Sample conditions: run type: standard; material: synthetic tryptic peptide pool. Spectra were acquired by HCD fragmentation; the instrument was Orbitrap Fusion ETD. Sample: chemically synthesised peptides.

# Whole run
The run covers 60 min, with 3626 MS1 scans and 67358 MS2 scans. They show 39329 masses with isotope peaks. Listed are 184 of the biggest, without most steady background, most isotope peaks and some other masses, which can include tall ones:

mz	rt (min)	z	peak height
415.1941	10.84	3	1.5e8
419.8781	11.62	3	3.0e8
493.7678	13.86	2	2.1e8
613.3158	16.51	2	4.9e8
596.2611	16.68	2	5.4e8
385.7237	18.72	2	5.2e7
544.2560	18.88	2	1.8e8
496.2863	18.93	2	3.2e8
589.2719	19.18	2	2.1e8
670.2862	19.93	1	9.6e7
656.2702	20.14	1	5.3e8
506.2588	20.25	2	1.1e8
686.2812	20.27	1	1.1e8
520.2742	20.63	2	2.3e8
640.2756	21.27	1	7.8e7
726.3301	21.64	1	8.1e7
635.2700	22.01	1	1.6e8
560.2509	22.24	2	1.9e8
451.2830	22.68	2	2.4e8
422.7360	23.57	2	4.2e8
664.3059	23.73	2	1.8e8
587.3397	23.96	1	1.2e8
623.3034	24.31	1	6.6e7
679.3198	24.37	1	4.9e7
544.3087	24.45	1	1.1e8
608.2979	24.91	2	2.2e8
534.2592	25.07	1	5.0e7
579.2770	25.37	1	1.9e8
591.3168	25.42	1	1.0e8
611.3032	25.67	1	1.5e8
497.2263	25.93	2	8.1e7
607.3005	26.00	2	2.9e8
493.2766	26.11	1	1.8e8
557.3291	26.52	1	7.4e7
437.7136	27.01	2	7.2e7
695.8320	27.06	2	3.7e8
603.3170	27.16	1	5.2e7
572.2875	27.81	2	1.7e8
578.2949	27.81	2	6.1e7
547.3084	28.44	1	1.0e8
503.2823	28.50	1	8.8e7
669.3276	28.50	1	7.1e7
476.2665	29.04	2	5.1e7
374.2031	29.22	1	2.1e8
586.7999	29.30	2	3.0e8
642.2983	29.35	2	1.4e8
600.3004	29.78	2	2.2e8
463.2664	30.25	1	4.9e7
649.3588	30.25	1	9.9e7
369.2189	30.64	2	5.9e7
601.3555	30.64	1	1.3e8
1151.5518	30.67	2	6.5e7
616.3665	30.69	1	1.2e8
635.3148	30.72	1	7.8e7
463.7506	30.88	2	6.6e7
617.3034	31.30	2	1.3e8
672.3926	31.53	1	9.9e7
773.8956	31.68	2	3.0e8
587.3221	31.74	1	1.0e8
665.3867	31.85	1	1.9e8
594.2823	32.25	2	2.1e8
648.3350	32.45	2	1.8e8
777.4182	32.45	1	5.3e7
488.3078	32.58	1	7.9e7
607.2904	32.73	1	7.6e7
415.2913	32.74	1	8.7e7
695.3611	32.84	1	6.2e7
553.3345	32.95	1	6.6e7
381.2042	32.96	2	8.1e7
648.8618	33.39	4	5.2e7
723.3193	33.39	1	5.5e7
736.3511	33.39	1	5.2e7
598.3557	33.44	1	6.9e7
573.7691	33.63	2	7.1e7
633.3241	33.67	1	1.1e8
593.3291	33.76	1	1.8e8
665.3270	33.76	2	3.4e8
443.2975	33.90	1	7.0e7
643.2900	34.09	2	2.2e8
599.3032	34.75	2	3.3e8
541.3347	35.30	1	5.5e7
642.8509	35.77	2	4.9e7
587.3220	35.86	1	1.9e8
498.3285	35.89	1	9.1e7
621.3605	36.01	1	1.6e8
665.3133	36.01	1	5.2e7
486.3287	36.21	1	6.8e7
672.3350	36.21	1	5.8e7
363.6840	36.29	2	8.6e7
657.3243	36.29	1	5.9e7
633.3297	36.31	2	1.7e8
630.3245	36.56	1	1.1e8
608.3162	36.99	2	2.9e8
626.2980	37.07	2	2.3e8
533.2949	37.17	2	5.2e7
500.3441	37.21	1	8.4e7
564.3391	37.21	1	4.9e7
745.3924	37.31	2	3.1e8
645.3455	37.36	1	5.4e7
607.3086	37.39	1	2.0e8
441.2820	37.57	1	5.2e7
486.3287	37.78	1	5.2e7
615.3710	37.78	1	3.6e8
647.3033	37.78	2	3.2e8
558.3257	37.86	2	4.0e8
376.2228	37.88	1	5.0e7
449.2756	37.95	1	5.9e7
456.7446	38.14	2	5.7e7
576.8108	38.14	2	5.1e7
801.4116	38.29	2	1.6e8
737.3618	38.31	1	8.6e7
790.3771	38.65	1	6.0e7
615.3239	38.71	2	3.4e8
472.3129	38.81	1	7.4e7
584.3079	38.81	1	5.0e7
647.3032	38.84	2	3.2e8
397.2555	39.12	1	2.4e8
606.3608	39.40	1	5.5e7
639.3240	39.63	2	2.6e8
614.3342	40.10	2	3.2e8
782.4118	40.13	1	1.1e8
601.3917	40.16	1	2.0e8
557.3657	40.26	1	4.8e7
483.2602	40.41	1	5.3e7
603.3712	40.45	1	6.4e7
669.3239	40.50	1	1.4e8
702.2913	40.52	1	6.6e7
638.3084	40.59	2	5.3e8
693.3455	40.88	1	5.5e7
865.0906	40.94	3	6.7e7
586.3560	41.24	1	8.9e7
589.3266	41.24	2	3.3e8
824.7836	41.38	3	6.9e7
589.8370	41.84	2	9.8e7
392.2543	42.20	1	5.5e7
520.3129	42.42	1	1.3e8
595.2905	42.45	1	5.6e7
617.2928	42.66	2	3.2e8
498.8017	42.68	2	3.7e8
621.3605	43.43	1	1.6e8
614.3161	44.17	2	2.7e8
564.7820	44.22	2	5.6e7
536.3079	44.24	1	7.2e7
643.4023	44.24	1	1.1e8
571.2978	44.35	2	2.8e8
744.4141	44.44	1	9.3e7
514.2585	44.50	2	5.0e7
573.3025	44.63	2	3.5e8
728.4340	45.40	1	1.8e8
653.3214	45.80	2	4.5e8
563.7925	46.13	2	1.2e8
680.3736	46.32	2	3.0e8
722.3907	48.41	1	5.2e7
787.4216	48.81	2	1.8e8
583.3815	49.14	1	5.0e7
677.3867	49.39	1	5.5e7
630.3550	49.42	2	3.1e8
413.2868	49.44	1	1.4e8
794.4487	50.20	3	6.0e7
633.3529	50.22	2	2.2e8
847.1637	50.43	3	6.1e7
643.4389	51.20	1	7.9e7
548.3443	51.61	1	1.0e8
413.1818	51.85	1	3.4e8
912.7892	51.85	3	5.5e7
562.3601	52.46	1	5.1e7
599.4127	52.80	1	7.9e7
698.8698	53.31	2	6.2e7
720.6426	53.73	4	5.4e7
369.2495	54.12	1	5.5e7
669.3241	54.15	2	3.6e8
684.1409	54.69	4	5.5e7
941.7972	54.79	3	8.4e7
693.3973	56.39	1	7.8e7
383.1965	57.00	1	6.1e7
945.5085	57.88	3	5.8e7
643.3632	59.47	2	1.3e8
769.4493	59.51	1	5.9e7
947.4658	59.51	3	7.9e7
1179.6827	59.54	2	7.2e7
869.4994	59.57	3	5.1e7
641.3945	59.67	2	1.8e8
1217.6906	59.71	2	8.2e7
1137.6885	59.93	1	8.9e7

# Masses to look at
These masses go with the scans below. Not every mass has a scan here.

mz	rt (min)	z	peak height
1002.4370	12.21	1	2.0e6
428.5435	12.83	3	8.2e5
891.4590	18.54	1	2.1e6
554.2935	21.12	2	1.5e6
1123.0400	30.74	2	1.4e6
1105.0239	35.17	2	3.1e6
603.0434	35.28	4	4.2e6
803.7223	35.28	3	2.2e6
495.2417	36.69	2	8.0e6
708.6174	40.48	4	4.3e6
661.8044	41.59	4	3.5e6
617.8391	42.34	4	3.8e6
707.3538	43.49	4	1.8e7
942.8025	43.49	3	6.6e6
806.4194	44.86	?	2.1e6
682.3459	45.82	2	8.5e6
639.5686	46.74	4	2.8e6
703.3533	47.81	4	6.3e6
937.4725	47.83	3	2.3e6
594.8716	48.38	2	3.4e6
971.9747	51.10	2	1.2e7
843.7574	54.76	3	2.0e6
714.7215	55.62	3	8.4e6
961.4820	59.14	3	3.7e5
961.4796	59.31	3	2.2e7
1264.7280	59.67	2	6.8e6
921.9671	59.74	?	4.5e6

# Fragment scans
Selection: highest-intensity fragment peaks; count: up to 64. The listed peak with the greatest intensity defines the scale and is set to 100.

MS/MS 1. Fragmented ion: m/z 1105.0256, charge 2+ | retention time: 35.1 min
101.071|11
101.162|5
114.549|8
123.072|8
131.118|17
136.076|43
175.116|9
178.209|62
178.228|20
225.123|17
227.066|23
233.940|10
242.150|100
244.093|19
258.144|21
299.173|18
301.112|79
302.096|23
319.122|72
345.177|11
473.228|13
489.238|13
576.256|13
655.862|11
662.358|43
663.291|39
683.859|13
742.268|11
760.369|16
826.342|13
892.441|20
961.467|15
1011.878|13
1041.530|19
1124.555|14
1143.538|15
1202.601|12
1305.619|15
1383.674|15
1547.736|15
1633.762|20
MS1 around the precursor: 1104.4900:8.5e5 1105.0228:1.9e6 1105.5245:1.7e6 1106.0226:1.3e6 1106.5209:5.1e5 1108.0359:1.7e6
Ions assigned: 319.122 y_3 +QDG; 489.238 y_5 +GL; 576.256 y_6 +S; 663.291 y_7 +S; 826.342 y_8 +Y; 242.150 b_2 +LQ; 662.358 b_6; 1383.674 b_13; 1633.762 b_15 +YS; 301.112 y_3-H2O; 302.096 y_3-NH3; 225.123 b_2-NH3; 1202.601 b_12-H2O; 244.093 int QD; 258.144 int SGL; 299.173 int GLQ; 345.177 int SSGL; 101.071 imm(Q); 136.076 imm(Y)
Likeliest peptide: LQPVHSPSSSLSYYSSGLQDG, 90%

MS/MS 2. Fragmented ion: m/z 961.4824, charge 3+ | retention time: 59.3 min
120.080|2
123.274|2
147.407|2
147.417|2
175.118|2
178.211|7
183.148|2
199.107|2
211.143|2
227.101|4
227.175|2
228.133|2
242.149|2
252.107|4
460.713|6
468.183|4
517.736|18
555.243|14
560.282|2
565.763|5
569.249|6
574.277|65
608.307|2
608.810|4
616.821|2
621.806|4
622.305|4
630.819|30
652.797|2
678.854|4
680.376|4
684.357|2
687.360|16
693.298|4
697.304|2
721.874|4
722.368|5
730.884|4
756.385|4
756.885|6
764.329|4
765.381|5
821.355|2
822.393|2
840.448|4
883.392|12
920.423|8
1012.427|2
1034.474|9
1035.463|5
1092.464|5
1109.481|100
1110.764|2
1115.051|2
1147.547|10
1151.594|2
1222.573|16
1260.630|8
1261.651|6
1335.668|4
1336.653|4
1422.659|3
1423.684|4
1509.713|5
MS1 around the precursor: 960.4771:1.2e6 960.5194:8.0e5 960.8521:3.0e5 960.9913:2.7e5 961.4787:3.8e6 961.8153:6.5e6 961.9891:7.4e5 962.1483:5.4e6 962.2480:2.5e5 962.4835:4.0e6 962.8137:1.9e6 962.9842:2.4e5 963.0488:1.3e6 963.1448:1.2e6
Ions assigned: 175.118 y_1 +R; 569.249 y_4 +SC(cam)F; 697.304 y_5 +Q; 883.392 y_6 +W; 1012.427 y_7 +E; 1109.481 y_8 +P; 555.243 y_8^2; 1222.573 y_9 +I; 1335.668 y_10 +L; 1422.659 y_11 +S; 1509.713 y_12 +S; 252.107 b_2 +NH; 468.183 b_4 +SE; 693.298 b_6 +PQ; 764.329 b_7 +A; 821.355 b_8 +G; 920.423 b_9 +V; 460.713 b_9^2; 1034.474 b_10 +N; 517.736 b_10^2; 1147.547 b_11 +L; 574.277 b_11^2; 1260.630 b_12 +L; 630.819 b_12^2; 687.360 b_13^2 +L; 730.884 b_14^2 +S; 1092.464 y_8-NH3; 565.763 b_11-NH3^2; 621.806 b_12-H2O^2; 622.305 b_12-NH3^2; 678.854 b_13-NH3^2; 721.874 b_14-H2O^2; 722.368 b_14-NH3^2; 765.381 b_15-H2O^2; 183.148 int IP-CO; 199.107 int EP-CO; 211.143 int IP; 227.101 int EP; 227.175 int LL; 228.133 int NL; 120.080 imm(F); 1035.463 b_10 13C; 1261.651 b_12 13C; 1336.653 y_10 13C; 1423.684 y_11 13C
Likeliest peptide: NHSEPQAGVNLLLSSLIPEWQSC(cam)FR, 99%

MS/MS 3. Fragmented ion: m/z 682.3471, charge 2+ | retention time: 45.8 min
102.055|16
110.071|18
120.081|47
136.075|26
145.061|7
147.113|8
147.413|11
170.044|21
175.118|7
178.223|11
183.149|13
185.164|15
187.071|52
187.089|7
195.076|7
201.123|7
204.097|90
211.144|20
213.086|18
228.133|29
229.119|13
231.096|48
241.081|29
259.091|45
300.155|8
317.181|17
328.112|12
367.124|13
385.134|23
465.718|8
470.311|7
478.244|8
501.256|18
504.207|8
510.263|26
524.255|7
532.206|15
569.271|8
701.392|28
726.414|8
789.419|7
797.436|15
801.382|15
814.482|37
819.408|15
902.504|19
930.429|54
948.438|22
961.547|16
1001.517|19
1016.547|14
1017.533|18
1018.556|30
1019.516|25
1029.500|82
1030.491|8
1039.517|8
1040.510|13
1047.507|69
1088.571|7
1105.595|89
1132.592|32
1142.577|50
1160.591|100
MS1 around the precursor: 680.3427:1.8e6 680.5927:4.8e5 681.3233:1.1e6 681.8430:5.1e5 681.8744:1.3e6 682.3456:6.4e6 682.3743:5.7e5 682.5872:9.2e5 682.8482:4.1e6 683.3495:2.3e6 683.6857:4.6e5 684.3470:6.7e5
Ions assigned: 204.097 y_2 +NA; 317.181 y_3 +L; 701.392 y_6 +REV; 814.482 y_7 +L; 961.547 y_8 +F; 1018.556 y_9 +G; 1105.595 y_10 +S; 259.091 b_2 +EE; 948.438 b_8; 1047.507 b_9 +V; 524.255 b_9^2; 1160.591 b_10 +L; 187.071 y_2-NH3; 300.155 y_3-NH3; 1088.571 y_10-NH3; 241.081 b_2-H2O; 328.112 b_3-H2O; 385.134 b_4-H2O; 532.206 b_5-H2O; 801.382 b_7-H2O; 930.429 b_8-H2O; 465.718 b_8-H2O^2; 1029.500 b_9-H2O; 1142.577 b_10-H2O; 102.055 a_1; 231.096 a_2; 1019.516 a_9; 1132.592 a_10; 145.061 int SG; 201.123 int EV-CO; 228.133 int LN; 229.119 int EV; 120.081 imm(F); 1030.491 b_9-H2O 13C
Likeliest peptide: EESGFLREVLNA, 99%

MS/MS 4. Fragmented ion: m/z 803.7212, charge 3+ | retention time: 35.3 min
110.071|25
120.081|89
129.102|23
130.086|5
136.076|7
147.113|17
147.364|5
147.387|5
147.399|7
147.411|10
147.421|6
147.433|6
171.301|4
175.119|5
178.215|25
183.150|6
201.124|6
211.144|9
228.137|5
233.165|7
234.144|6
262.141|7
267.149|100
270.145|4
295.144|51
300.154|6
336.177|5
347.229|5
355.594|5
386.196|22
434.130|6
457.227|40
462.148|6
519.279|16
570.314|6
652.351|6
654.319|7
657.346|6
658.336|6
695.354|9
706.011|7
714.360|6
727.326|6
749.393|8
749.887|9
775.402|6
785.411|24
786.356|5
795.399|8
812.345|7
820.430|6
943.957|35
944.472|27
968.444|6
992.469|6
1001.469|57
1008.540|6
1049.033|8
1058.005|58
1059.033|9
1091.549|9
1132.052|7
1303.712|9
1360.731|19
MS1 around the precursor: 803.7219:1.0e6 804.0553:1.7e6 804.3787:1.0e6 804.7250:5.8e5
Ions assigned: 147.113 y_1 +K; 262.141 y_2 +D; 519.279 y_5 +SAV; 1008.540 y_9; 1303.712 y_12 +PPT; 652.351 y_12^2; 1360.731 y_13 +G; 749.393 y_14^2 +H; 820.430 y_16^2 +AA; 943.957 y_18^2 +SC(cam); 1001.469 y_19^2 +D; 1058.005 y_20^2 +I; 295.144 b_2 +FF; 1132.052 b_21^2; 129.102 y_1-H2O; 130.086 y_1-NH3; 992.469 y_19-H2O^2; 1049.033 y_20-H2O^2; 267.149 a_2; 434.130 int DSC(cam)A; 110.071 imm(H); 120.081 imm(F); 749.887 y_14^2 13C; 944.472 y_18^2 13C
Likeliest peptide: FFIDSC(cam)AAHGPPTFVKDSAVDK, 99%

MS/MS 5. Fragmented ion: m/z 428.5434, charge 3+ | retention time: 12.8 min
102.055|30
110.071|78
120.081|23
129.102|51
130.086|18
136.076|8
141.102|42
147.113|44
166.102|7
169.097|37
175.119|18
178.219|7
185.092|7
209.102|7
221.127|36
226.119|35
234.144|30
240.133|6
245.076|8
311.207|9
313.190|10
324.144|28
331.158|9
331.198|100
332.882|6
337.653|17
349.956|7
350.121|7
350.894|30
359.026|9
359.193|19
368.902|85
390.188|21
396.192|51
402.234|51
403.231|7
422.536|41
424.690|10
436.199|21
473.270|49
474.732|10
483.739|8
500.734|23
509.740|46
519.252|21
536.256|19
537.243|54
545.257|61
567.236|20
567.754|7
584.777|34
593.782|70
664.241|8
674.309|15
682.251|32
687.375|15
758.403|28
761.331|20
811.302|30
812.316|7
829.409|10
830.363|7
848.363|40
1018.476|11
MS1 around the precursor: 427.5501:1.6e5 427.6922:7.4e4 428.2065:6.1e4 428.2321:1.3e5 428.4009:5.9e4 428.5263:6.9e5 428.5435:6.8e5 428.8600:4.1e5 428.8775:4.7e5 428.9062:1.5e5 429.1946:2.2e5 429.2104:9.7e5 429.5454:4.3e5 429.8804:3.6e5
Ions assigned: 175.119 y_1 +R; 436.199 y_3 +C(cam)T; 537.243 y_4 +T; 674.309 y_5 +H; 337.653 y_5^2; 761.331 y_6 +S; 848.363 y_7 +S; 424.690 y_7^2; 1018.476 y_9 +GL; 509.740 y_9^2; 545.257 y_10^2 +A; 593.782 y_11^2 +P; 396.192 y_11^3; 830.363 y_7-H2O; 500.734 y_9-H2O^2; 536.256 y_10-H2O^2; 584.777 y_11-H2O^2; 422.536 precursor-H2O^3; 226.119 int PAG; 110.071 imm(H)
Likeliest peptide: PPAGLSSHTC(cam)TR, 99%

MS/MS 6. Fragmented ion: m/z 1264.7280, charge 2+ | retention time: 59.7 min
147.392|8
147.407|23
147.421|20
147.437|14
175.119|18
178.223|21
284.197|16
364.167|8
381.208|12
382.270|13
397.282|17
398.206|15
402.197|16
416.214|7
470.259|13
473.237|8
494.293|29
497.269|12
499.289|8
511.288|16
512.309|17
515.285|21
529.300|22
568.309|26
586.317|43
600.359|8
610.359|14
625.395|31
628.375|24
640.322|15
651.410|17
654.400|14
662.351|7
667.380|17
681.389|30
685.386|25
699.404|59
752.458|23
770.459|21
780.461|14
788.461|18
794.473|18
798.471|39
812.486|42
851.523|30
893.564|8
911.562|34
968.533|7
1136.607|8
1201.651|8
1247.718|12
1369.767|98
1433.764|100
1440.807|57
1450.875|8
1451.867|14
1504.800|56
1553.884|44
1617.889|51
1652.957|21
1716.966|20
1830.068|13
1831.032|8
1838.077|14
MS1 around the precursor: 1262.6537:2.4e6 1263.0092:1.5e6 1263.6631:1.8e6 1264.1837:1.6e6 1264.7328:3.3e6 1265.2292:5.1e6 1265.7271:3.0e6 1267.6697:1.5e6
Ions assigned: 175.119 y_1 +R; 662.351 y_6; 1136.607 y_10; 1433.764 y_13 +PTV; 1504.800 y_14 +A; 1617.889 y_15 +I; 1716.966 y_16 +V; 1830.068 y_17 +L; 529.300 b_6; 628.375 b_7 +V; 699.404 b_8 +A; 812.486 b_9 +L; 911.562 b_10 +V; 1369.767 y_13-CH4SO; 1440.807 y_14-CH4SO; 1553.884 y_15-CH4SO; 1652.957 y_16-CH4SO; 511.288 b_6-H2O; 610.359 b_7-H2O; 681.389 b_8-H2O; 794.473 b_9-H2O; 893.564 b_10-H2O; 284.197 int VAL; 397.282 int ALVI; 625.395 int PTVLLT
Likeliest peptide: LLSGSAVALVIAPTVLLTM(ox)LSSAER, 90%

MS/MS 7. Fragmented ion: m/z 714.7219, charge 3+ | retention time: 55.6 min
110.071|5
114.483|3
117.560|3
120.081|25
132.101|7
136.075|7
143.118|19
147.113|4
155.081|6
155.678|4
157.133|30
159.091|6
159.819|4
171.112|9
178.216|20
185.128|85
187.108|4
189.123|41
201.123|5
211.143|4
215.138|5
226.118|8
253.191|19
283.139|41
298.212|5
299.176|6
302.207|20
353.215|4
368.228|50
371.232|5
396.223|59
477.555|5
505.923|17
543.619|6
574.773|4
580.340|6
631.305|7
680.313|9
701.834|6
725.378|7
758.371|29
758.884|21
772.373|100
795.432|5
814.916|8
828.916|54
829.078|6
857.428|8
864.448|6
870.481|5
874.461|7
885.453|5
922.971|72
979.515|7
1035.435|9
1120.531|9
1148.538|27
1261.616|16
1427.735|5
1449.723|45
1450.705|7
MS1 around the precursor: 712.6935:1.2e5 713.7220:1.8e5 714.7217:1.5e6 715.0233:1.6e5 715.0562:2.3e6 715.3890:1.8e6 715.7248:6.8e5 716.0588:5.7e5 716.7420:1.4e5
Ions assigned: 132.101 y_1 +L; 189.123 y_2 +G; 302.207 y_3 +L; 795.432 y_8; 1449.723 y_13; 922.971 y_18^2; 979.515 y_19^2 +L; 185.128 b_2 +LA; 298.212 b_3 +L; 580.340 b_7; 828.916 b_16^2; 171.112 y_2-H2O; 157.133 a_2; 155.081 int PG; 211.143 int LP; 226.118 int PGA; 283.139 int PGAG; 396.223 int PGAGI; 110.071 imm(H); 120.081 imm(F); 159.091 imm(W); 1450.705 y_13 13C
Likeliest peptide: LALPGAGIPFWSHHGDAILGL, 99%

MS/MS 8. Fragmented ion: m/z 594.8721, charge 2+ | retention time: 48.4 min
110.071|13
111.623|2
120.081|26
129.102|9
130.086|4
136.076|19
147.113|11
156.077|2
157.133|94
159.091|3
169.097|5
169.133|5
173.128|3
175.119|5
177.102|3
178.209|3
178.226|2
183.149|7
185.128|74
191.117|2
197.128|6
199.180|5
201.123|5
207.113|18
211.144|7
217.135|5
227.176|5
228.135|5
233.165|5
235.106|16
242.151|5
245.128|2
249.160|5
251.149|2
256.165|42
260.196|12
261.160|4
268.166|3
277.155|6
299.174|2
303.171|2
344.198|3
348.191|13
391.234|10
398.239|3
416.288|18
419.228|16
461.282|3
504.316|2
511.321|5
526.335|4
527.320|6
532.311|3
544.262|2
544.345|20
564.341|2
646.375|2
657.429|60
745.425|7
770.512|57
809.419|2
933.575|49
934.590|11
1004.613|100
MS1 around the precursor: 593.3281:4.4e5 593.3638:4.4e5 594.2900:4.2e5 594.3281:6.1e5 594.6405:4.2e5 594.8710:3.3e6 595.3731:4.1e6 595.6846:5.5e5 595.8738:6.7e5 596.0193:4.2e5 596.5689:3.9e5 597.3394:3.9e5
Ions assigned: 147.113 y_1 +K; 260.196 y_2 +L; 416.288 y_4 +GV; 544.345 y_5 +Q; 657.429 y_6 +L; 770.512 y_7 +I; 933.575 y_8 +Y; 1004.613 y_9 +A; 185.128 b_2 +AI; 256.165 b_3 +A; 419.228 b_4 +Y; 532.311 b_5 +I; 129.102 y_1-H2O; 130.086 y_1-NH3; 527.320 y_5-NH3; 157.133 a_2; 391.234 a_4; 504.316 a_5; 199.180 int IL-CO; 207.113 int AY-CO; 227.176 int IL; 235.106 int AY; 242.151 int LQ; 249.160 int YI-CO; 277.155 int YI; 299.174 int LQG; 348.191 int IAY; 398.239 int LQGV; 461.282 int IAYI; 136.076 imm(Y); 934.590 y_8 13C
Likeliest peptide: AIAYILQGVLK, 99%

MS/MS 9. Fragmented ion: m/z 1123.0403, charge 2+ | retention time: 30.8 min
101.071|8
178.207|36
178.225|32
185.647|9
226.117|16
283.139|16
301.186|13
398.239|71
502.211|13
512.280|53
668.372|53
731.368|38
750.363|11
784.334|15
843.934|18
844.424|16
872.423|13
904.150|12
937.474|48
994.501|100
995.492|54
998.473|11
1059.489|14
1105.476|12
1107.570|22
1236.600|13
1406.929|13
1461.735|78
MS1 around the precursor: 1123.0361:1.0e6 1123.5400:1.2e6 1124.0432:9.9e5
Ions assigned: 301.186 y_3 +PGK; 398.239 y_4 +P; 512.280 y_6 +GG; 668.372 y_8 +GV; 937.474 y_11 +PGD; 994.501 y_12 +G; 1107.570 y_13 +L; 1236.600 y_14 +E; 1461.735 y_16 +PQ; 731.368 y_16^2; 843.934 y_18^2 +PQ; 872.423 y_19^2 +G; 502.211 b_5; 784.334 b_8 +GPQ; 226.117 int PQ; 283.139 int GPQ; 101.071 imm(Q); 844.424 y_18^2 13C; 995.492 y_12 13C
Likeliest peptide: GESDLGPQPQELGPGDGVGGPPGK, 90%

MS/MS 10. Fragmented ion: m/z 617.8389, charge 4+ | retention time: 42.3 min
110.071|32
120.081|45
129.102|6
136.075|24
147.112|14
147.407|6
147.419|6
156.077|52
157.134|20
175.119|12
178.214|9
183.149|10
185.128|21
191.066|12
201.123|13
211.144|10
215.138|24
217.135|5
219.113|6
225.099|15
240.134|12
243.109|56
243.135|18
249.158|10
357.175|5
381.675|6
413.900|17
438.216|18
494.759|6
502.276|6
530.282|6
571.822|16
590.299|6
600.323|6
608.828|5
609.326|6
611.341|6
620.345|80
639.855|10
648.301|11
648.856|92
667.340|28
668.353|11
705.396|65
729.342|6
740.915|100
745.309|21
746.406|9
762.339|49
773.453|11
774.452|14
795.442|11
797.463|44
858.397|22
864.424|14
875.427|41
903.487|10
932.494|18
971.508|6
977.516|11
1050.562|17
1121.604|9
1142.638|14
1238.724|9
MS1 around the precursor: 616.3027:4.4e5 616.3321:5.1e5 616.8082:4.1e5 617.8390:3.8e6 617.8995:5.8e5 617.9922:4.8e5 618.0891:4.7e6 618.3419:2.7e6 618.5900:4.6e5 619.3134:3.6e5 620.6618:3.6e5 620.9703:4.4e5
Ions assigned: 156.077 y_1 +H; 243.109 y_2 +S; 667.340 y_6; 795.442 y_7 +K; 932.494 y_8 +H; 1142.638 y_10 +PL; 571.822 y_10^2; 620.345 y_11^2 +P; 413.900 y_11^3; 648.856 y_12^2 +G; 705.396 y_13^2 +L; 740.915 y_14^2 +A; 797.463 y_15^2 +L; 243.135 b_2 +LE; 357.175 b_3 +N; 648.301 b_5 +YQ; 762.339 b_6 +N; 875.427 b_7 +L; 225.099 y_2-H2O; 611.341 y_11-H2O^2; 639.855 y_12-H2O^2; 745.309 b_6-NH3; 858.397 b_7-NH3; 215.138 a_2; 157.134 int LA-CO; 183.149 int PL-CO; 185.128 int LA; 201.123 int IS; 211.144 int PL; 110.071 imm(H); 136.075 imm(Y); 668.353 y_6 13C
Likeliest peptide: LENYQNLLALGPPLHKPDVISH, 99%

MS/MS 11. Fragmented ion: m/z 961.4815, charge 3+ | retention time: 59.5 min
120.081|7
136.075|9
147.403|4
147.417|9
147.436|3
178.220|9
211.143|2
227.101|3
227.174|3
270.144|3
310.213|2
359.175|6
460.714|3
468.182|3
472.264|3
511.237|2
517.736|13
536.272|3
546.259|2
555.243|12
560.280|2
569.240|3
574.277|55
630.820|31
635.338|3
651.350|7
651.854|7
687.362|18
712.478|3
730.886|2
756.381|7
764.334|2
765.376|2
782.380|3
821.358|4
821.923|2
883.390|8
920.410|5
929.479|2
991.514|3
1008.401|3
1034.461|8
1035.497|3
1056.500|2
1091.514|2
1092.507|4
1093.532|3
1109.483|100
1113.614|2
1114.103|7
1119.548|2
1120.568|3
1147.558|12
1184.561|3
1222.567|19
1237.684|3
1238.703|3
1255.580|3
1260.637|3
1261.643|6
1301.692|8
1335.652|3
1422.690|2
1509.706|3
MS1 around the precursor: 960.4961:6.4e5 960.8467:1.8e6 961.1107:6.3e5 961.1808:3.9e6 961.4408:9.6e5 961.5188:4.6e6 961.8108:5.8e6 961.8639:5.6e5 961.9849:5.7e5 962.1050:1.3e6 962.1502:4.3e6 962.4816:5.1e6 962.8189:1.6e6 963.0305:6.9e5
Same precursor as scan 2 and at about the same time. Shared peaks include that scan's y_4, y_6, y_8, y_8^2, y_9, y_10, y_11 and y_12.
Ions assigned: 569.240 y_4; 883.390 y_6 +WQ; 1109.483 y_8 +PE; 555.243 y_8^2; 1222.567 y_9 +I; 1335.652 y_10 +L; 1422.690 y_11 +S; 1509.706 y_12 +S; 468.182 b_4; 764.334 b_7 +PQA; 821.358 b_8 +G; 920.410 b_9 +V; 460.714 b_9^2; 1034.461 b_10 +N; 517.736 b_10^2; 1147.558 b_11 +L; 574.277 b_11^2; 1260.637 b_12 +L; 630.820 b_12^2; 687.362 b_13^2 +L; 730.886 b_14^2 +S; 765.376 b_15-H2O^2; 821.923 b_16-H2O^2; 991.514 b_19-H2O^2; 1119.548 a_11; 211.143 int IP; 227.101 int EP; 227.174 int LL; 120.081 imm(F); 1120.568 a_11 13C
Likeliest peptide: NHSEPQAGVNLLLSSLIPEWQSC(cam)FR, 99%

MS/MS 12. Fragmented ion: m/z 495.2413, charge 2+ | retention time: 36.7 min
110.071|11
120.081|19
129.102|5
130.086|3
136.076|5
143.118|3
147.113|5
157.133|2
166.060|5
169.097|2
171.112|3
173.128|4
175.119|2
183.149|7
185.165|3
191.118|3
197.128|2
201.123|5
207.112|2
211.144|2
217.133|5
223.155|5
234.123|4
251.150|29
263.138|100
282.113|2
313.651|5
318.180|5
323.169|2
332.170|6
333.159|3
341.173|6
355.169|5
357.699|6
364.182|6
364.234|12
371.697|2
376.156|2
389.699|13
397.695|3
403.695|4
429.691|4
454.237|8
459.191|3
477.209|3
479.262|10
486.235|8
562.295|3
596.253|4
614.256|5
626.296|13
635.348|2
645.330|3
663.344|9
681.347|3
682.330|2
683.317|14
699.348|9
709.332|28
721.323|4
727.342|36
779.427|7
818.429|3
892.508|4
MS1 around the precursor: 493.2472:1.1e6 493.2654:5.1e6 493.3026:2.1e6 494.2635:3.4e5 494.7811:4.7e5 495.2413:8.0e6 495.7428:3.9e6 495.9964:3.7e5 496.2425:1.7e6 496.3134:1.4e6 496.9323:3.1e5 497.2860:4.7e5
Ions assigned: 263.138 y_2 +PF; 364.182 y_3 +T; 251.150 b_2 +LH; 364.234 b_3 +I; 479.262 b_4 +D; 626.296 b_5 +M(ox); 313.651 b_5^2; 727.342 b_6 +T; 721.323 y_6-H2O; 429.691 y_7-H2O^2; 562.295 b_5-CH4SO; 663.344 b_6-CH4SO; 709.332 b_6-H2O; 355.169 b_6-H2O^2; 403.695 b_7-H2O^2; 223.155 a_2; 699.348 a_6; 486.235 precursor-H2O^2; 376.156 int IDM(ox); 110.071 imm(H); 120.081 imm(F)
Likeliest peptide: LHIDM(ox)TPF, 99%

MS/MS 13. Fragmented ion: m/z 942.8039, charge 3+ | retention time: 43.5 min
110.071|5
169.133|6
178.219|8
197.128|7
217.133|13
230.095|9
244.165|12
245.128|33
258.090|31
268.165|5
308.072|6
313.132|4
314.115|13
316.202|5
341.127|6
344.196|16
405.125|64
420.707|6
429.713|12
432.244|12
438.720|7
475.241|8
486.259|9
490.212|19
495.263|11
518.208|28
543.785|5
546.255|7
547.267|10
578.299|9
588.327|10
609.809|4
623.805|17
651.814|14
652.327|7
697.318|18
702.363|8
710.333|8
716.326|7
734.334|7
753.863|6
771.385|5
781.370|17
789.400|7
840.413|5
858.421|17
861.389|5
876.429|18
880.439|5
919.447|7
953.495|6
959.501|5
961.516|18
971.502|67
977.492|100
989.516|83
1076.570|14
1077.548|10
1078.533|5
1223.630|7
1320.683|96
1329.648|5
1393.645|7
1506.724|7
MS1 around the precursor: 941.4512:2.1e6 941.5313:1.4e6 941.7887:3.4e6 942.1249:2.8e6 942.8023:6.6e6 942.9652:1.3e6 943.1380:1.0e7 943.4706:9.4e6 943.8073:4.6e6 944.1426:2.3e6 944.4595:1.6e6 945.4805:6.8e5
Ions assigned: 244.165 y_2 +PK; 432.244 y_4 +TS; 547.267 y_5 +D; 710.333 y_6 +Y; 781.370 y_7 +A; 880.439 y_8 +V; 977.492 y_9 +P; 1076.570 y_10 +V; 1223.630 y_11 +F; 1320.683 y_12 +P; 919.447 y_16^2; 475.241 b_4; 588.327 b_5 +L; 702.363 b_6 +N; 789.400 b_7 +S; 876.429 b_8 +S; 438.720 b_8^2; 989.516 b_9 +I; 495.263 b_9^2; 543.785 b_10^2 +P; 623.805 b_11^2 +C(cam); 1393.645 b_12 +M(ox); 697.318 b_12^2; 1506.724 b_13 +I; 753.863 b_13^2; 959.501 y_9-H2O; 652.327 y_12-NH3^2; 771.385 b_7-H2O; 858.421 b_8-H2O; 429.713 b_8-H2O^2; 971.502 b_9-H2O; 486.259 b_9-H2O^2; 1329.648 b_12-CH4SO; 961.516 a_9; 169.133 int VP-CO; 197.128 int VP; 217.133 int PF-CO; 230.095 int PC(cam)-CO; 245.128 int PF; 258.090 int PC(cam); 268.165 int PVA; 308.072 int C(cam)M(ox); 344.196 int PFV; 405.125 int PC(cam)M(ox); 518.208 int IPC(cam)M(ox); 546.255 int PVAYD; 110.071 imm(H)
Likeliest peptide: HSLHLNSSIPC(cam)M(ox)IPFVPVAYDTSPK, 99%

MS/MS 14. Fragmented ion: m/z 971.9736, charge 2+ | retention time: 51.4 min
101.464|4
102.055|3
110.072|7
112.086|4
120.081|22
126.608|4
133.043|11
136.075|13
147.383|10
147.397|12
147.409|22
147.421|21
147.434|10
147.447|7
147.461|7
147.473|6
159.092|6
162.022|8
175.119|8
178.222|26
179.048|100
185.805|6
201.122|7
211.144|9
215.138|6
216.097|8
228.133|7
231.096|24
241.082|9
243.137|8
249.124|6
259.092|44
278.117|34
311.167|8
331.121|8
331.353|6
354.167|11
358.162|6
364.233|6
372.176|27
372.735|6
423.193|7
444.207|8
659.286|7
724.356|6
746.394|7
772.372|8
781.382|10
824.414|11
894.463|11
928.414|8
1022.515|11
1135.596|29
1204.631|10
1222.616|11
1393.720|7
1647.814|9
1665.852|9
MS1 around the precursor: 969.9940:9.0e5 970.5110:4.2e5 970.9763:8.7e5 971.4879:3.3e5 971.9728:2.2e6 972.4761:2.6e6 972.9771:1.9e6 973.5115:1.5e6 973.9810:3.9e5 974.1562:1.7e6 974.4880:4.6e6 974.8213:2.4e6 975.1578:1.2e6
Ions assigned: 179.048 y_1 +C(cam); 278.117 y_2 +V; 259.092 b_2 +EE; 372.176 b_3 +L; 659.286 b_6 +SAE; 772.372 b_7 +L; 1022.515 b_9 +LH; 1135.596 b_10 +L; 1222.616 b_11 +S; 241.082 b_2-H2O; 354.167 b_3-H2O; 1204.631 b_11-H2O; 1647.814 b_15-H2O; 824.414 b_15-H2O^2; 102.055 a_1; 231.096 a_2; 201.122 int LS; 215.138 int EL-CO; 216.097 int NT; 228.133 int LN; 243.137 int EL; 331.121 int NTD; 364.233 int LLH; 444.207 int LNTD; 110.072 imm(H); 133.043 imm(C(cam))
Likeliest peptide: EELSAELLHLSLNTDVC(cam), 99%

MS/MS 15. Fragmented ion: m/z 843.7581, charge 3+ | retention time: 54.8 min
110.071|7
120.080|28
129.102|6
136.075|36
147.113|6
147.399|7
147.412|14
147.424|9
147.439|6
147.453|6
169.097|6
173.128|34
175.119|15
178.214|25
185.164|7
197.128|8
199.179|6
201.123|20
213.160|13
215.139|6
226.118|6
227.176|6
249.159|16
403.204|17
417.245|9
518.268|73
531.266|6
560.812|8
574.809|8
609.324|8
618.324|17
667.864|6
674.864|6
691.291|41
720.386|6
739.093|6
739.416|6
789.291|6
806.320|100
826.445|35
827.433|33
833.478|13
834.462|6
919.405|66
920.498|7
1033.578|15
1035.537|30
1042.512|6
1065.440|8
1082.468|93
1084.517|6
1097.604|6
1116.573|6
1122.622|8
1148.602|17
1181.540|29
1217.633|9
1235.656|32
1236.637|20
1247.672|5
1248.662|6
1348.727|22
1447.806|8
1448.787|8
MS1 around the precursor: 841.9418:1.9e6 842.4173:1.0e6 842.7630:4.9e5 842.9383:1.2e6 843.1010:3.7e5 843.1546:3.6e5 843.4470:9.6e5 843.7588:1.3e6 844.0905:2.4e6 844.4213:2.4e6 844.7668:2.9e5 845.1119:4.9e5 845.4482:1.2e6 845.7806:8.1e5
Ions assigned: 175.119 y_1 +R; 403.204 y_3 +NN; 531.266 y_4 +Q; 691.291 y_5 +C(cam); 806.320 y_6 +D; 919.405 y_7 +L; 1082.468 y_8 +Y; 1181.540 y_9 +V; 201.123 b_2 +SL; 920.498 b_9; 1033.578 b_10 +L; 560.812 b_11^2 +S; 1235.656 b_12 +D; 618.324 b_12^2; 1348.727 b_13 +L; 674.864 b_13^2; 1447.806 b_14 +V; 789.291 y_6-NH3; 1065.440 y_8-NH3; 1217.633 b_12-H2O; 609.324 b_12-H2O^2; 173.128 a_2; 169.097 int PA; 185.164 int LV-CO; 199.179 int LL-CO; 213.160 int LV; 227.176 int LL; 110.071 imm(H); 136.075 imm(Y); 1448.787 b_14 13C
Likeliest peptide: SLPAMHLGLLSDLVYLDC(cam)QNNR, 99%

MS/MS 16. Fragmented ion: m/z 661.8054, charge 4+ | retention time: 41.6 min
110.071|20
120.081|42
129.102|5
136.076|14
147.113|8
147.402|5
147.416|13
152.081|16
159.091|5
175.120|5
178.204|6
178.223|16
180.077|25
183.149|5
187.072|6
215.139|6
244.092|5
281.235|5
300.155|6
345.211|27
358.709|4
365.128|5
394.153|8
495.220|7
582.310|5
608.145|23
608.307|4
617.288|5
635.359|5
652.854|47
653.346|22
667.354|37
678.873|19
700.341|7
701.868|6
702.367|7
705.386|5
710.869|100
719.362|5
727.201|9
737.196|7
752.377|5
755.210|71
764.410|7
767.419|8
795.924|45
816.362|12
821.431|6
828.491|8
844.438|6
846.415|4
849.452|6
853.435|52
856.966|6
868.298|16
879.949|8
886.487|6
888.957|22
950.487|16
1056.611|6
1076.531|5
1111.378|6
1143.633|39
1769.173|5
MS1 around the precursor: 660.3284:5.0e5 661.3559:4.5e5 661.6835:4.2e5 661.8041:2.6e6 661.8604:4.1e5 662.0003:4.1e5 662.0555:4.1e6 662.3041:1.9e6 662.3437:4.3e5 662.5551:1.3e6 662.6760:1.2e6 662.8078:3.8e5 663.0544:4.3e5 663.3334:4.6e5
Ions assigned: 700.341 y_6; 950.487 y_8 +HI; 582.310 y_10^2 +NV; 667.354 y_12^2 +GL; 710.869 y_13^2 +S; 767.419 y_14^2 +L; 795.924 y_15^2 +G; 853.435 y_16^2 +D; 888.957 y_17^2 +A; 608.145 b_5; 755.210 b_6 +F; 868.298 b_7 +L; 1111.378 b_10 +ADG; 886.487 y_8-CH4SO; 635.359 y_12-CH4SO^2; 678.873 y_13-CH4SO^2; 701.868 y_13-H2O^2; 702.367 y_13-NH3^2; 821.431 y_16-CH4SO^2; 844.438 y_16-H2O^2; 856.966 y_17-CH4SO^2; 879.949 y_17-H2O^2; 737.196 b_6-H2O; 187.072 int AD; 244.092 int ADG; 300.155 int LAD; 365.128 int C(cam)GF; 110.071 imm(H); 120.081 imm(F)
Likeliest peptide: C(cam)DDC(cam)GFLADGLSGLNVHIAM(ox)KHPT, 90%

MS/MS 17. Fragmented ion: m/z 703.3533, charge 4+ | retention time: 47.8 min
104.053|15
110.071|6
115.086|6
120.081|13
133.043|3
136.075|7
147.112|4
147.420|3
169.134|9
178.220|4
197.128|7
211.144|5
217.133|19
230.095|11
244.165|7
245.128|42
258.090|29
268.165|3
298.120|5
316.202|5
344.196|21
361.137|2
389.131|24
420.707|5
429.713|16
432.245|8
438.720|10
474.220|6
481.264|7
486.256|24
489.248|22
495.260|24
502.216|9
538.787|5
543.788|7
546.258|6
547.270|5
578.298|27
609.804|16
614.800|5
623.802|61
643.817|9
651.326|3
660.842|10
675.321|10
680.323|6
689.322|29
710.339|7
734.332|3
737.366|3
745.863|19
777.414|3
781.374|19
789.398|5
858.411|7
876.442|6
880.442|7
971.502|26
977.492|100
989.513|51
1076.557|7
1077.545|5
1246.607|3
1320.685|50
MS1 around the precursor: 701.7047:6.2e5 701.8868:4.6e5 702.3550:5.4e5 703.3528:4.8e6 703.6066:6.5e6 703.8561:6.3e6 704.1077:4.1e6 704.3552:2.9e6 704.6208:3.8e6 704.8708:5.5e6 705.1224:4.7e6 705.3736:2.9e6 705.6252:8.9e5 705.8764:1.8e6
Compared with scan 13, the neutral mass is about 16.01 Da lighter. Recurring here: scan 13's y_4, y_5, y_6, y_7, y_8, y_9, y_10 and y_12. Shifted by that mass, divided by the ion's charge: scan 13's b_12^2 to 689.322, b_13^2 to 745.863.
Ions assigned: 147.112 y_1 +K; 244.165 y_2 +P; 432.245 y_4 +TS; 547.270 y_5 +D; 710.339 y_6 +Y; 781.374 y_7 +A; 880.442 y_8 +V; 977.492 y_9 +P; 489.248 y_9^2; 1076.557 y_10 +V; 538.787 y_10^2; 1320.685 y_12 +PF; 660.842 y_12^2; 789.398 b_7; 438.720 b_8^2 +S; 989.513 b_9 +I; 495.260 b_9^2; 543.788 b_10^2 +P; 1246.607 b_11 +C(cam); 623.802 b_11^2; 689.322 b_12^2 +M; 745.863 b_13^2 +I; 858.411 b_8-H2O; 429.713 b_8-H2O^2; 971.502 b_9-H2O; 486.256 b_9-H2O^2; 614.800 b_11-H2O^2; 680.323 b_12-H2O^2; 169.134 int VP-CO; 197.128 int VP; 211.144 int IP; 217.133 int MI-CO; 230.095 int PC(cam)-CO; 245.128 int MI; 258.090 int PC(cam); 268.165 int PVA; 344.196 int PFV; 389.131 int PC(cam)M; 502.216 int IPC(cam)M; 546.258 int PVAYD; 104.053 imm(M); 110.071 imm(H); 120.081 imm(F); 133.043 imm(C(cam)); 136.075 imm(Y); 1077.545 y_10 13C
Likeliest peptide: HSLHLNSSIPC(cam)MIPFVPVAYDTSPK, 99%

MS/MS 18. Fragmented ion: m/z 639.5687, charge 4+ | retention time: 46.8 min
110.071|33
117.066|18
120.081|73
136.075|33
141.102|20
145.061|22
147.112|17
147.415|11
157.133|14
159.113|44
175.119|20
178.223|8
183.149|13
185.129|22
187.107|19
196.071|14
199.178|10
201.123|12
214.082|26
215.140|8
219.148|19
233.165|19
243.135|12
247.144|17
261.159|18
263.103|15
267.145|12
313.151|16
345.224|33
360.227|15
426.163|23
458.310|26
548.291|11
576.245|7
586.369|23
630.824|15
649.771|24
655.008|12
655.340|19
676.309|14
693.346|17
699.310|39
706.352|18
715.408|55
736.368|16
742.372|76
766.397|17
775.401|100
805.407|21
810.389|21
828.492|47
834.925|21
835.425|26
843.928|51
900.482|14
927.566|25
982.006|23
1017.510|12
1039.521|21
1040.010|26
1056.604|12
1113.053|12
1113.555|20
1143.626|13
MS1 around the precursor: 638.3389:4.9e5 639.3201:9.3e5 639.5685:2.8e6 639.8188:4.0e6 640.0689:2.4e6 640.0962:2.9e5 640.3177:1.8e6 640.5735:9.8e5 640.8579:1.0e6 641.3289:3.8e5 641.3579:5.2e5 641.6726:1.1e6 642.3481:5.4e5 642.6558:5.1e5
Ions assigned: 175.119 y_1 +R; 345.224 y_3 +GL; 458.310 y_4 +L; 586.369 y_5 +Q; 715.408 y_6 +E; 828.492 y_7 +L; 927.566 y_8 +V; 1056.604 y_9 +E; 1143.626 y_10 +S; 775.401 y_14^2; 843.928 y_15^2 +H; 900.482 y_16^2 +I; 982.006 y_17^2 +Y; 655.008 y_17^3; 1039.521 y_18^2 +D; 693.346 y_18^3; 1113.053 y_19^2 +F; 742.372 y_19^3; 145.061 b_2 +GS; 766.397 y_14-H2O^2; 834.925 y_15-H2O^2; 835.425 y_15-NH3^2; 214.082 b_3-H2O; 313.151 b_4-H2O; 117.066 a_2; 159.113 int SV-CO; 187.107 int SV; 215.140 int LE-CO; 219.148 int VF-CO; 243.135 int LE; 247.144 int VF; 263.103 int FD; 426.163 int FDY; 110.071 imm(H); 120.081 imm(F); 136.075 imm(Y); 655.340 y_17^3 13C; 1040.010 y_18^2 13C; 1113.555 y_19^2 13C
Likeliest peptide: GSSVFDYIHPGDHSEVLEQLGLR, 99%

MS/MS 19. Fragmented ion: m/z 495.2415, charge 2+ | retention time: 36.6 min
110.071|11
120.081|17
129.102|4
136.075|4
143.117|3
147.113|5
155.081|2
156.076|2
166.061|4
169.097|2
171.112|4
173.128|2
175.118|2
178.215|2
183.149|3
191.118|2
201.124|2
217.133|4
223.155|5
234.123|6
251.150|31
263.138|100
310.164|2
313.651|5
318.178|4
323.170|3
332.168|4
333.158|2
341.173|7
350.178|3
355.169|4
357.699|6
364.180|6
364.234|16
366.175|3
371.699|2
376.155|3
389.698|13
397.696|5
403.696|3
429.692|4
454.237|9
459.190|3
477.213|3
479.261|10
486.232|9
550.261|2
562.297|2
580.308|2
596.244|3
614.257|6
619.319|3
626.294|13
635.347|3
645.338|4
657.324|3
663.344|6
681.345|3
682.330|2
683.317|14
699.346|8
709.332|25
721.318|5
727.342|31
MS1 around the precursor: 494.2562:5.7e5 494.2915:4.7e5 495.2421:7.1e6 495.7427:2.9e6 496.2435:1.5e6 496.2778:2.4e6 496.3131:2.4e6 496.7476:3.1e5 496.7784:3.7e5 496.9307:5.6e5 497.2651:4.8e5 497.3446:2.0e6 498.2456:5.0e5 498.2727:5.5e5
Same precursor as scan 12 and at about the same time. The peaks in common include scan 12's b_2, b_3, b_4, b_5, b_5^2, b_6 and y_2.
Ions assigned: 263.138 y_2 +PF; 251.150 b_2 +LH; 364.234 b_3 +I; 479.261 b_4 +D; 626.294 b_5 +M(ox); 313.651 b_5^2; 727.342 b_6 +T; 721.318 y_6-H2O; 429.692 y_7-H2O^2; 562.297 b_5-CH4SO; 663.344 b_6-CH4SO; 709.332 b_6-H2O; 355.169 b_6-H2O^2; 403.696 b_7-H2O^2; 223.155 a_2; 699.346 a_6; 486.232 precursor-H2O^2; 366.175 int HID; 376.155 int IDM(ox); 110.071 imm(H); 120.081 imm(F)
Likeliest peptide: LHIDM(ox)TPF, 99%

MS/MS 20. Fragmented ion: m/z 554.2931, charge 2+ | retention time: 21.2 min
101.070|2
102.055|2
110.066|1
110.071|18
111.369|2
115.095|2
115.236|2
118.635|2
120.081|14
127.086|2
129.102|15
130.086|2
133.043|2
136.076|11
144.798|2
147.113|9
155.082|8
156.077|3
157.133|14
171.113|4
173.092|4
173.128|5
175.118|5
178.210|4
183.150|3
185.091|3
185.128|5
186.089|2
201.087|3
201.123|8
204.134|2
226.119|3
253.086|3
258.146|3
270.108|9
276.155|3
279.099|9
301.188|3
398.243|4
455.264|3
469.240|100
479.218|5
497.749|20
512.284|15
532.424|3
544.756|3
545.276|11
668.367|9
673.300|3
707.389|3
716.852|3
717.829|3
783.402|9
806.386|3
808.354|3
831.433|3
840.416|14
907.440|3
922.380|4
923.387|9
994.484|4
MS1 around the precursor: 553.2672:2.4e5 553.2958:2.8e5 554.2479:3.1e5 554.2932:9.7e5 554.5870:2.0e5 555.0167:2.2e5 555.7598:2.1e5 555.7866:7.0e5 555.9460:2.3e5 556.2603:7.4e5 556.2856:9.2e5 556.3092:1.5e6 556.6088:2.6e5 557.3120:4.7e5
Compared with scan 9, the neutral mass is about 1137.49 Da lighter. The peaks in common include scan 9's y_3, y_4, y_6, y_8 and y_12.
Ions assigned: 147.113 y_1 +K; 204.134 y_2 +G; 301.188 y_3 +P; 398.243 y_4 +P; 455.264 y_5 +G; 512.284 y_6 +G; 668.367 y_8 +GV; 783.402 y_9 +D; 840.416 y_10 +G; 469.240 y_11^2 +P; 994.484 y_12 +G; 497.749 y_12^2; 171.113 b_2 +LG; 129.102 y_1-H2O; 130.086 y_1-NH3; 479.218 b_6-H2O; 545.276 precursor-H2O^2; 127.086 int GP-CO; 155.082 int GP; 270.108 int PGD
Likeliest peptide: LGPGDGVGGPPGK, 99%

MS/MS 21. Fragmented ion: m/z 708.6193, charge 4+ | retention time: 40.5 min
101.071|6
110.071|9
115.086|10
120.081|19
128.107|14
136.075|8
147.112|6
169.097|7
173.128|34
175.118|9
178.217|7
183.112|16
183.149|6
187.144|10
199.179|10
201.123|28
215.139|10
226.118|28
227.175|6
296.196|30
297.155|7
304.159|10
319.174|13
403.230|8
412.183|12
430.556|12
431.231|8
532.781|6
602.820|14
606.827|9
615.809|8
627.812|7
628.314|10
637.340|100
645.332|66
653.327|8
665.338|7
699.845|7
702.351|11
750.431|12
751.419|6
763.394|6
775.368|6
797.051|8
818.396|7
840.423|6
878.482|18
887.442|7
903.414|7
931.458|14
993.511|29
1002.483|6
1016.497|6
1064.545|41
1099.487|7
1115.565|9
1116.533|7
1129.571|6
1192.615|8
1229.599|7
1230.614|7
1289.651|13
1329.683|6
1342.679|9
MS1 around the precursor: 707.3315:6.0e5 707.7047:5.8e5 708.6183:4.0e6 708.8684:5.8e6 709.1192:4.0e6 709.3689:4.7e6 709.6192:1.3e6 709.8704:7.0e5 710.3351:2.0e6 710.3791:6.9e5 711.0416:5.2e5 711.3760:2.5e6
Ions assigned: 175.118 y_1 +R; 304.159 y_2 +E; 403.230 y_3 +V; 637.340 y_5 +PH; 319.174 y_5^2; 750.431 y_6 +L; 878.482 y_7 +Q; 993.511 y_8 +D; 1064.545 y_9 +A; 532.781 y_9^2; 1192.615 y_10 +Q; 1289.651 y_11 +P; 645.332 y_11^2; 430.556 y_11^3; 702.351 y_12^2 +N; 201.123 b_2 +VT; 1329.683 b_11; 665.338 b_11^2; 431.231 y_7-NH3^2; 183.112 b_2-H2O; 296.196 b_3-H2O; 763.394 b_13-NH3^2; 173.128 a_2; 187.144 int TL-CO; 199.179 int LI-CO; 215.139 int TL; 226.118 int PQ; 227.175 int LI; 297.155 int PQA; 412.183 int PQAD; 653.327 int PQADQL; 101.071 imm(Q); 110.071 imm(H); 120.081 imm(F)
Likeliest peptide: VTLIQM(ox)THFLEVNPQADQLPHVER, 99%

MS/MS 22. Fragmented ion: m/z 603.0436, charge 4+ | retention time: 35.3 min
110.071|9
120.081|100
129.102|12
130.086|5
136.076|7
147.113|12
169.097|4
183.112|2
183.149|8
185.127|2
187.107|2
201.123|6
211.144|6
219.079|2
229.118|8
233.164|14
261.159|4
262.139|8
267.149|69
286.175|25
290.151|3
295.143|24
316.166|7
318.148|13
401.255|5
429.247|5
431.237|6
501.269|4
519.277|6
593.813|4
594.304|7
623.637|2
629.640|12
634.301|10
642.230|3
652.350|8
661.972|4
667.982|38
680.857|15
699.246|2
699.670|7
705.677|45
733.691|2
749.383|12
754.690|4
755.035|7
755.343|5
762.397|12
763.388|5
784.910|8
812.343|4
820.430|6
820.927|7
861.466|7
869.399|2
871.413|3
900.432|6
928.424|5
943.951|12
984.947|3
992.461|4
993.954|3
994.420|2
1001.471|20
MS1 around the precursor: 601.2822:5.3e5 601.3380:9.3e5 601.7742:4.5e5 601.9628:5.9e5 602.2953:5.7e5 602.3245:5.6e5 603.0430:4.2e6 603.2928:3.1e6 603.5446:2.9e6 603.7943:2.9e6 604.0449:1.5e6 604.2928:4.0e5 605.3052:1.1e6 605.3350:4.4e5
Same neutral mass as scan 4, at another charge and at about the same time. The peaks in common include that scan's y_1, y_2, y_5, y_12^2, y_14^2, y_16^2, y_18^2 and y_19^2.
Ions assigned: 147.113 y_1 +K; 262.139 y_2 +D; 519.277 y_5 +SAV; 634.301 y_6 +D; 762.397 y_7 +K; 861.466 y_8 +V; 431.237 y_8^2; 652.350 y_12^2; 680.857 y_13^2 +G; 749.383 y_14^2 +H; 784.910 y_15^2 +A; 820.430 y_16^2 +A; 900.432 y_17^2 +C(cam); 943.951 y_18^2 +S; 629.640 y_18^3; 1001.471 y_19^2 +D; 667.982 y_19^3; 705.677 y_20^3 +I; 295.143 b_2 +FF; 129.102 y_1-H2O; 130.086 y_1-NH3; 501.269 y_5-H2O; 992.461 y_19-H2O^2; 267.149 a_2; 201.123 int ID-CO; 229.118 int ID; 233.164 int FI-CO; 261.159 int FI; 110.071 imm(H); 120.081 imm(F); 763.388 y_7 13C; 820.927 y_16^2 13C
Likeliest peptide: FFIDSC(cam)AAHGPPTFVKDSAVDK, 99%

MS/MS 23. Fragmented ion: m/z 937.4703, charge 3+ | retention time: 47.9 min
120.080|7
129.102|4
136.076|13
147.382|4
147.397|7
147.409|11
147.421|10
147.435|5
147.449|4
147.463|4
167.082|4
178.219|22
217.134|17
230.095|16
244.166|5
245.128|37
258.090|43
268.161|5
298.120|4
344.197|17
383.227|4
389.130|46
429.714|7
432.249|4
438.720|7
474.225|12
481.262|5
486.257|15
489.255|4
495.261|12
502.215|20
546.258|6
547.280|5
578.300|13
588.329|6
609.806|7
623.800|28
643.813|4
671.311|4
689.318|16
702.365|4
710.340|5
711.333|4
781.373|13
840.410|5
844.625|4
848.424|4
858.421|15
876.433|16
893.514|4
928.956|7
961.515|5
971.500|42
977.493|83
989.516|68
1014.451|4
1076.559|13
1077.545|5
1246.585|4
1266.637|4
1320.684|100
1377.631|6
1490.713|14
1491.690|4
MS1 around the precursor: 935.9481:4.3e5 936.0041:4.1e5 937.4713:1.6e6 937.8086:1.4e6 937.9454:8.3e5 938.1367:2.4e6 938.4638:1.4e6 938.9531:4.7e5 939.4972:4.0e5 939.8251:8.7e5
The same neutral mass as scan 17, in a different charge state and at about the same time. Shared peaks include that scan's y_4, y_5, y_6, y_7, y_9, y_9^2, y_10 and y_12.
Ions assigned: 244.166 y_2 +PK; 432.249 y_4 +TS; 547.280 y_5 +D; 710.340 y_6 +Y; 781.373 y_7 +A; 977.493 y_9 +PV; 489.255 y_9^2; 1076.559 y_10 +V; 1320.684 y_12 +PF; 588.329 b_5; 702.365 b_6 +N; 876.433 b_8 +SS; 438.720 b_8^2; 989.516 b_9 +I; 495.261 b_9^2; 1246.585 b_11 +PC(cam); 623.800 b_11^2; 1377.631 b_12 +M; 689.318 b_12^2; 1490.713 b_13 +I; 129.102 y_1-H2O; 858.421 b_8-H2O; 429.714 b_8-H2O^2; 971.500 b_9-H2O; 486.257 b_9-H2O^2; 961.515 a_9; 217.134 int MI-CO; 230.095 int PC(cam)-CO; 245.128 int MI; 258.090 int PC(cam); 268.161 int PVA; 344.197 int PFV; 389.130 int PC(cam)M; 502.215 int IPC(cam)M; 546.258 int PVAYD; 120.080 imm(F); 136.076 imm(Y); 711.333 y_6 13C; 1077.545 y_10 13C
Likeliest peptide: HSLHLNSSIPC(cam)MIPFVPVAYDTSPK, 99%

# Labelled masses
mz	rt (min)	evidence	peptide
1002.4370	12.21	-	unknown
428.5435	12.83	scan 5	PPAGLSSHTC(cam)TR
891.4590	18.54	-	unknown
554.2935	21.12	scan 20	LGPGDGVGGPPGK
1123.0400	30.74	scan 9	GESDLGPQPQELGPGDGVGGPPGK
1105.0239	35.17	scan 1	LQPVHSPSSSLSYYSSGLQDG
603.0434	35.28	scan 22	FFIDSC(cam)AAHGPPTFVKDSAVDK
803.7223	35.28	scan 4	FFIDSC(cam)AAHGPPTFVKDSAVDK
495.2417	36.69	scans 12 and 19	LHIDM(ox)TPF
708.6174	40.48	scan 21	VTLIQM(ox)THFLEVNPQADQLPHVER
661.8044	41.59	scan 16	C(cam)DDC(cam)GFLADGLSGLNVHIAM(ox)KHPT
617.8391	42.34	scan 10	LENYQNLLALGPPLHKPDVISH
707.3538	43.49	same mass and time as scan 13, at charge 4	HSLHLNSSIPC(cam)M(ox)IPFVPVAYDTSPK
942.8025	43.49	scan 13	HSLHLNSSIPC(cam)M(ox)IPFVPVAYDTSPK
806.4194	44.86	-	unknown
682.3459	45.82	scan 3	EESGFLREVLNA
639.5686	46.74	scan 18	GSSVFDYIHPGDHSEVLEQLGLR
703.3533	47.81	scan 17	HSLHLNSSIPC(cam)MIPFVPVAYDTSPK
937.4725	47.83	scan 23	HSLHLNSSIPC(cam)MIPFVPVAYDTSPK
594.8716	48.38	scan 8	AIAYILQGVLK
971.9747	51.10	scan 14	EELSAELLHLSLNTDVC(cam)
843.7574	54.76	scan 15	SLPAMHLGLLSDLVYLDC(cam)QNNR
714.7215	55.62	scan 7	LALPGAGIPFWSHHGDAILGL
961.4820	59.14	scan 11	NHSEPQAGVNLLLSSLIPEWQSC(cam)FR
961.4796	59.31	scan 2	NHSEPQAGVNLLLSSLIPEWQSC(cam)FR
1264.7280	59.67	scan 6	LLSGSAVALVIAPTVLLTM(ox)LSSAER
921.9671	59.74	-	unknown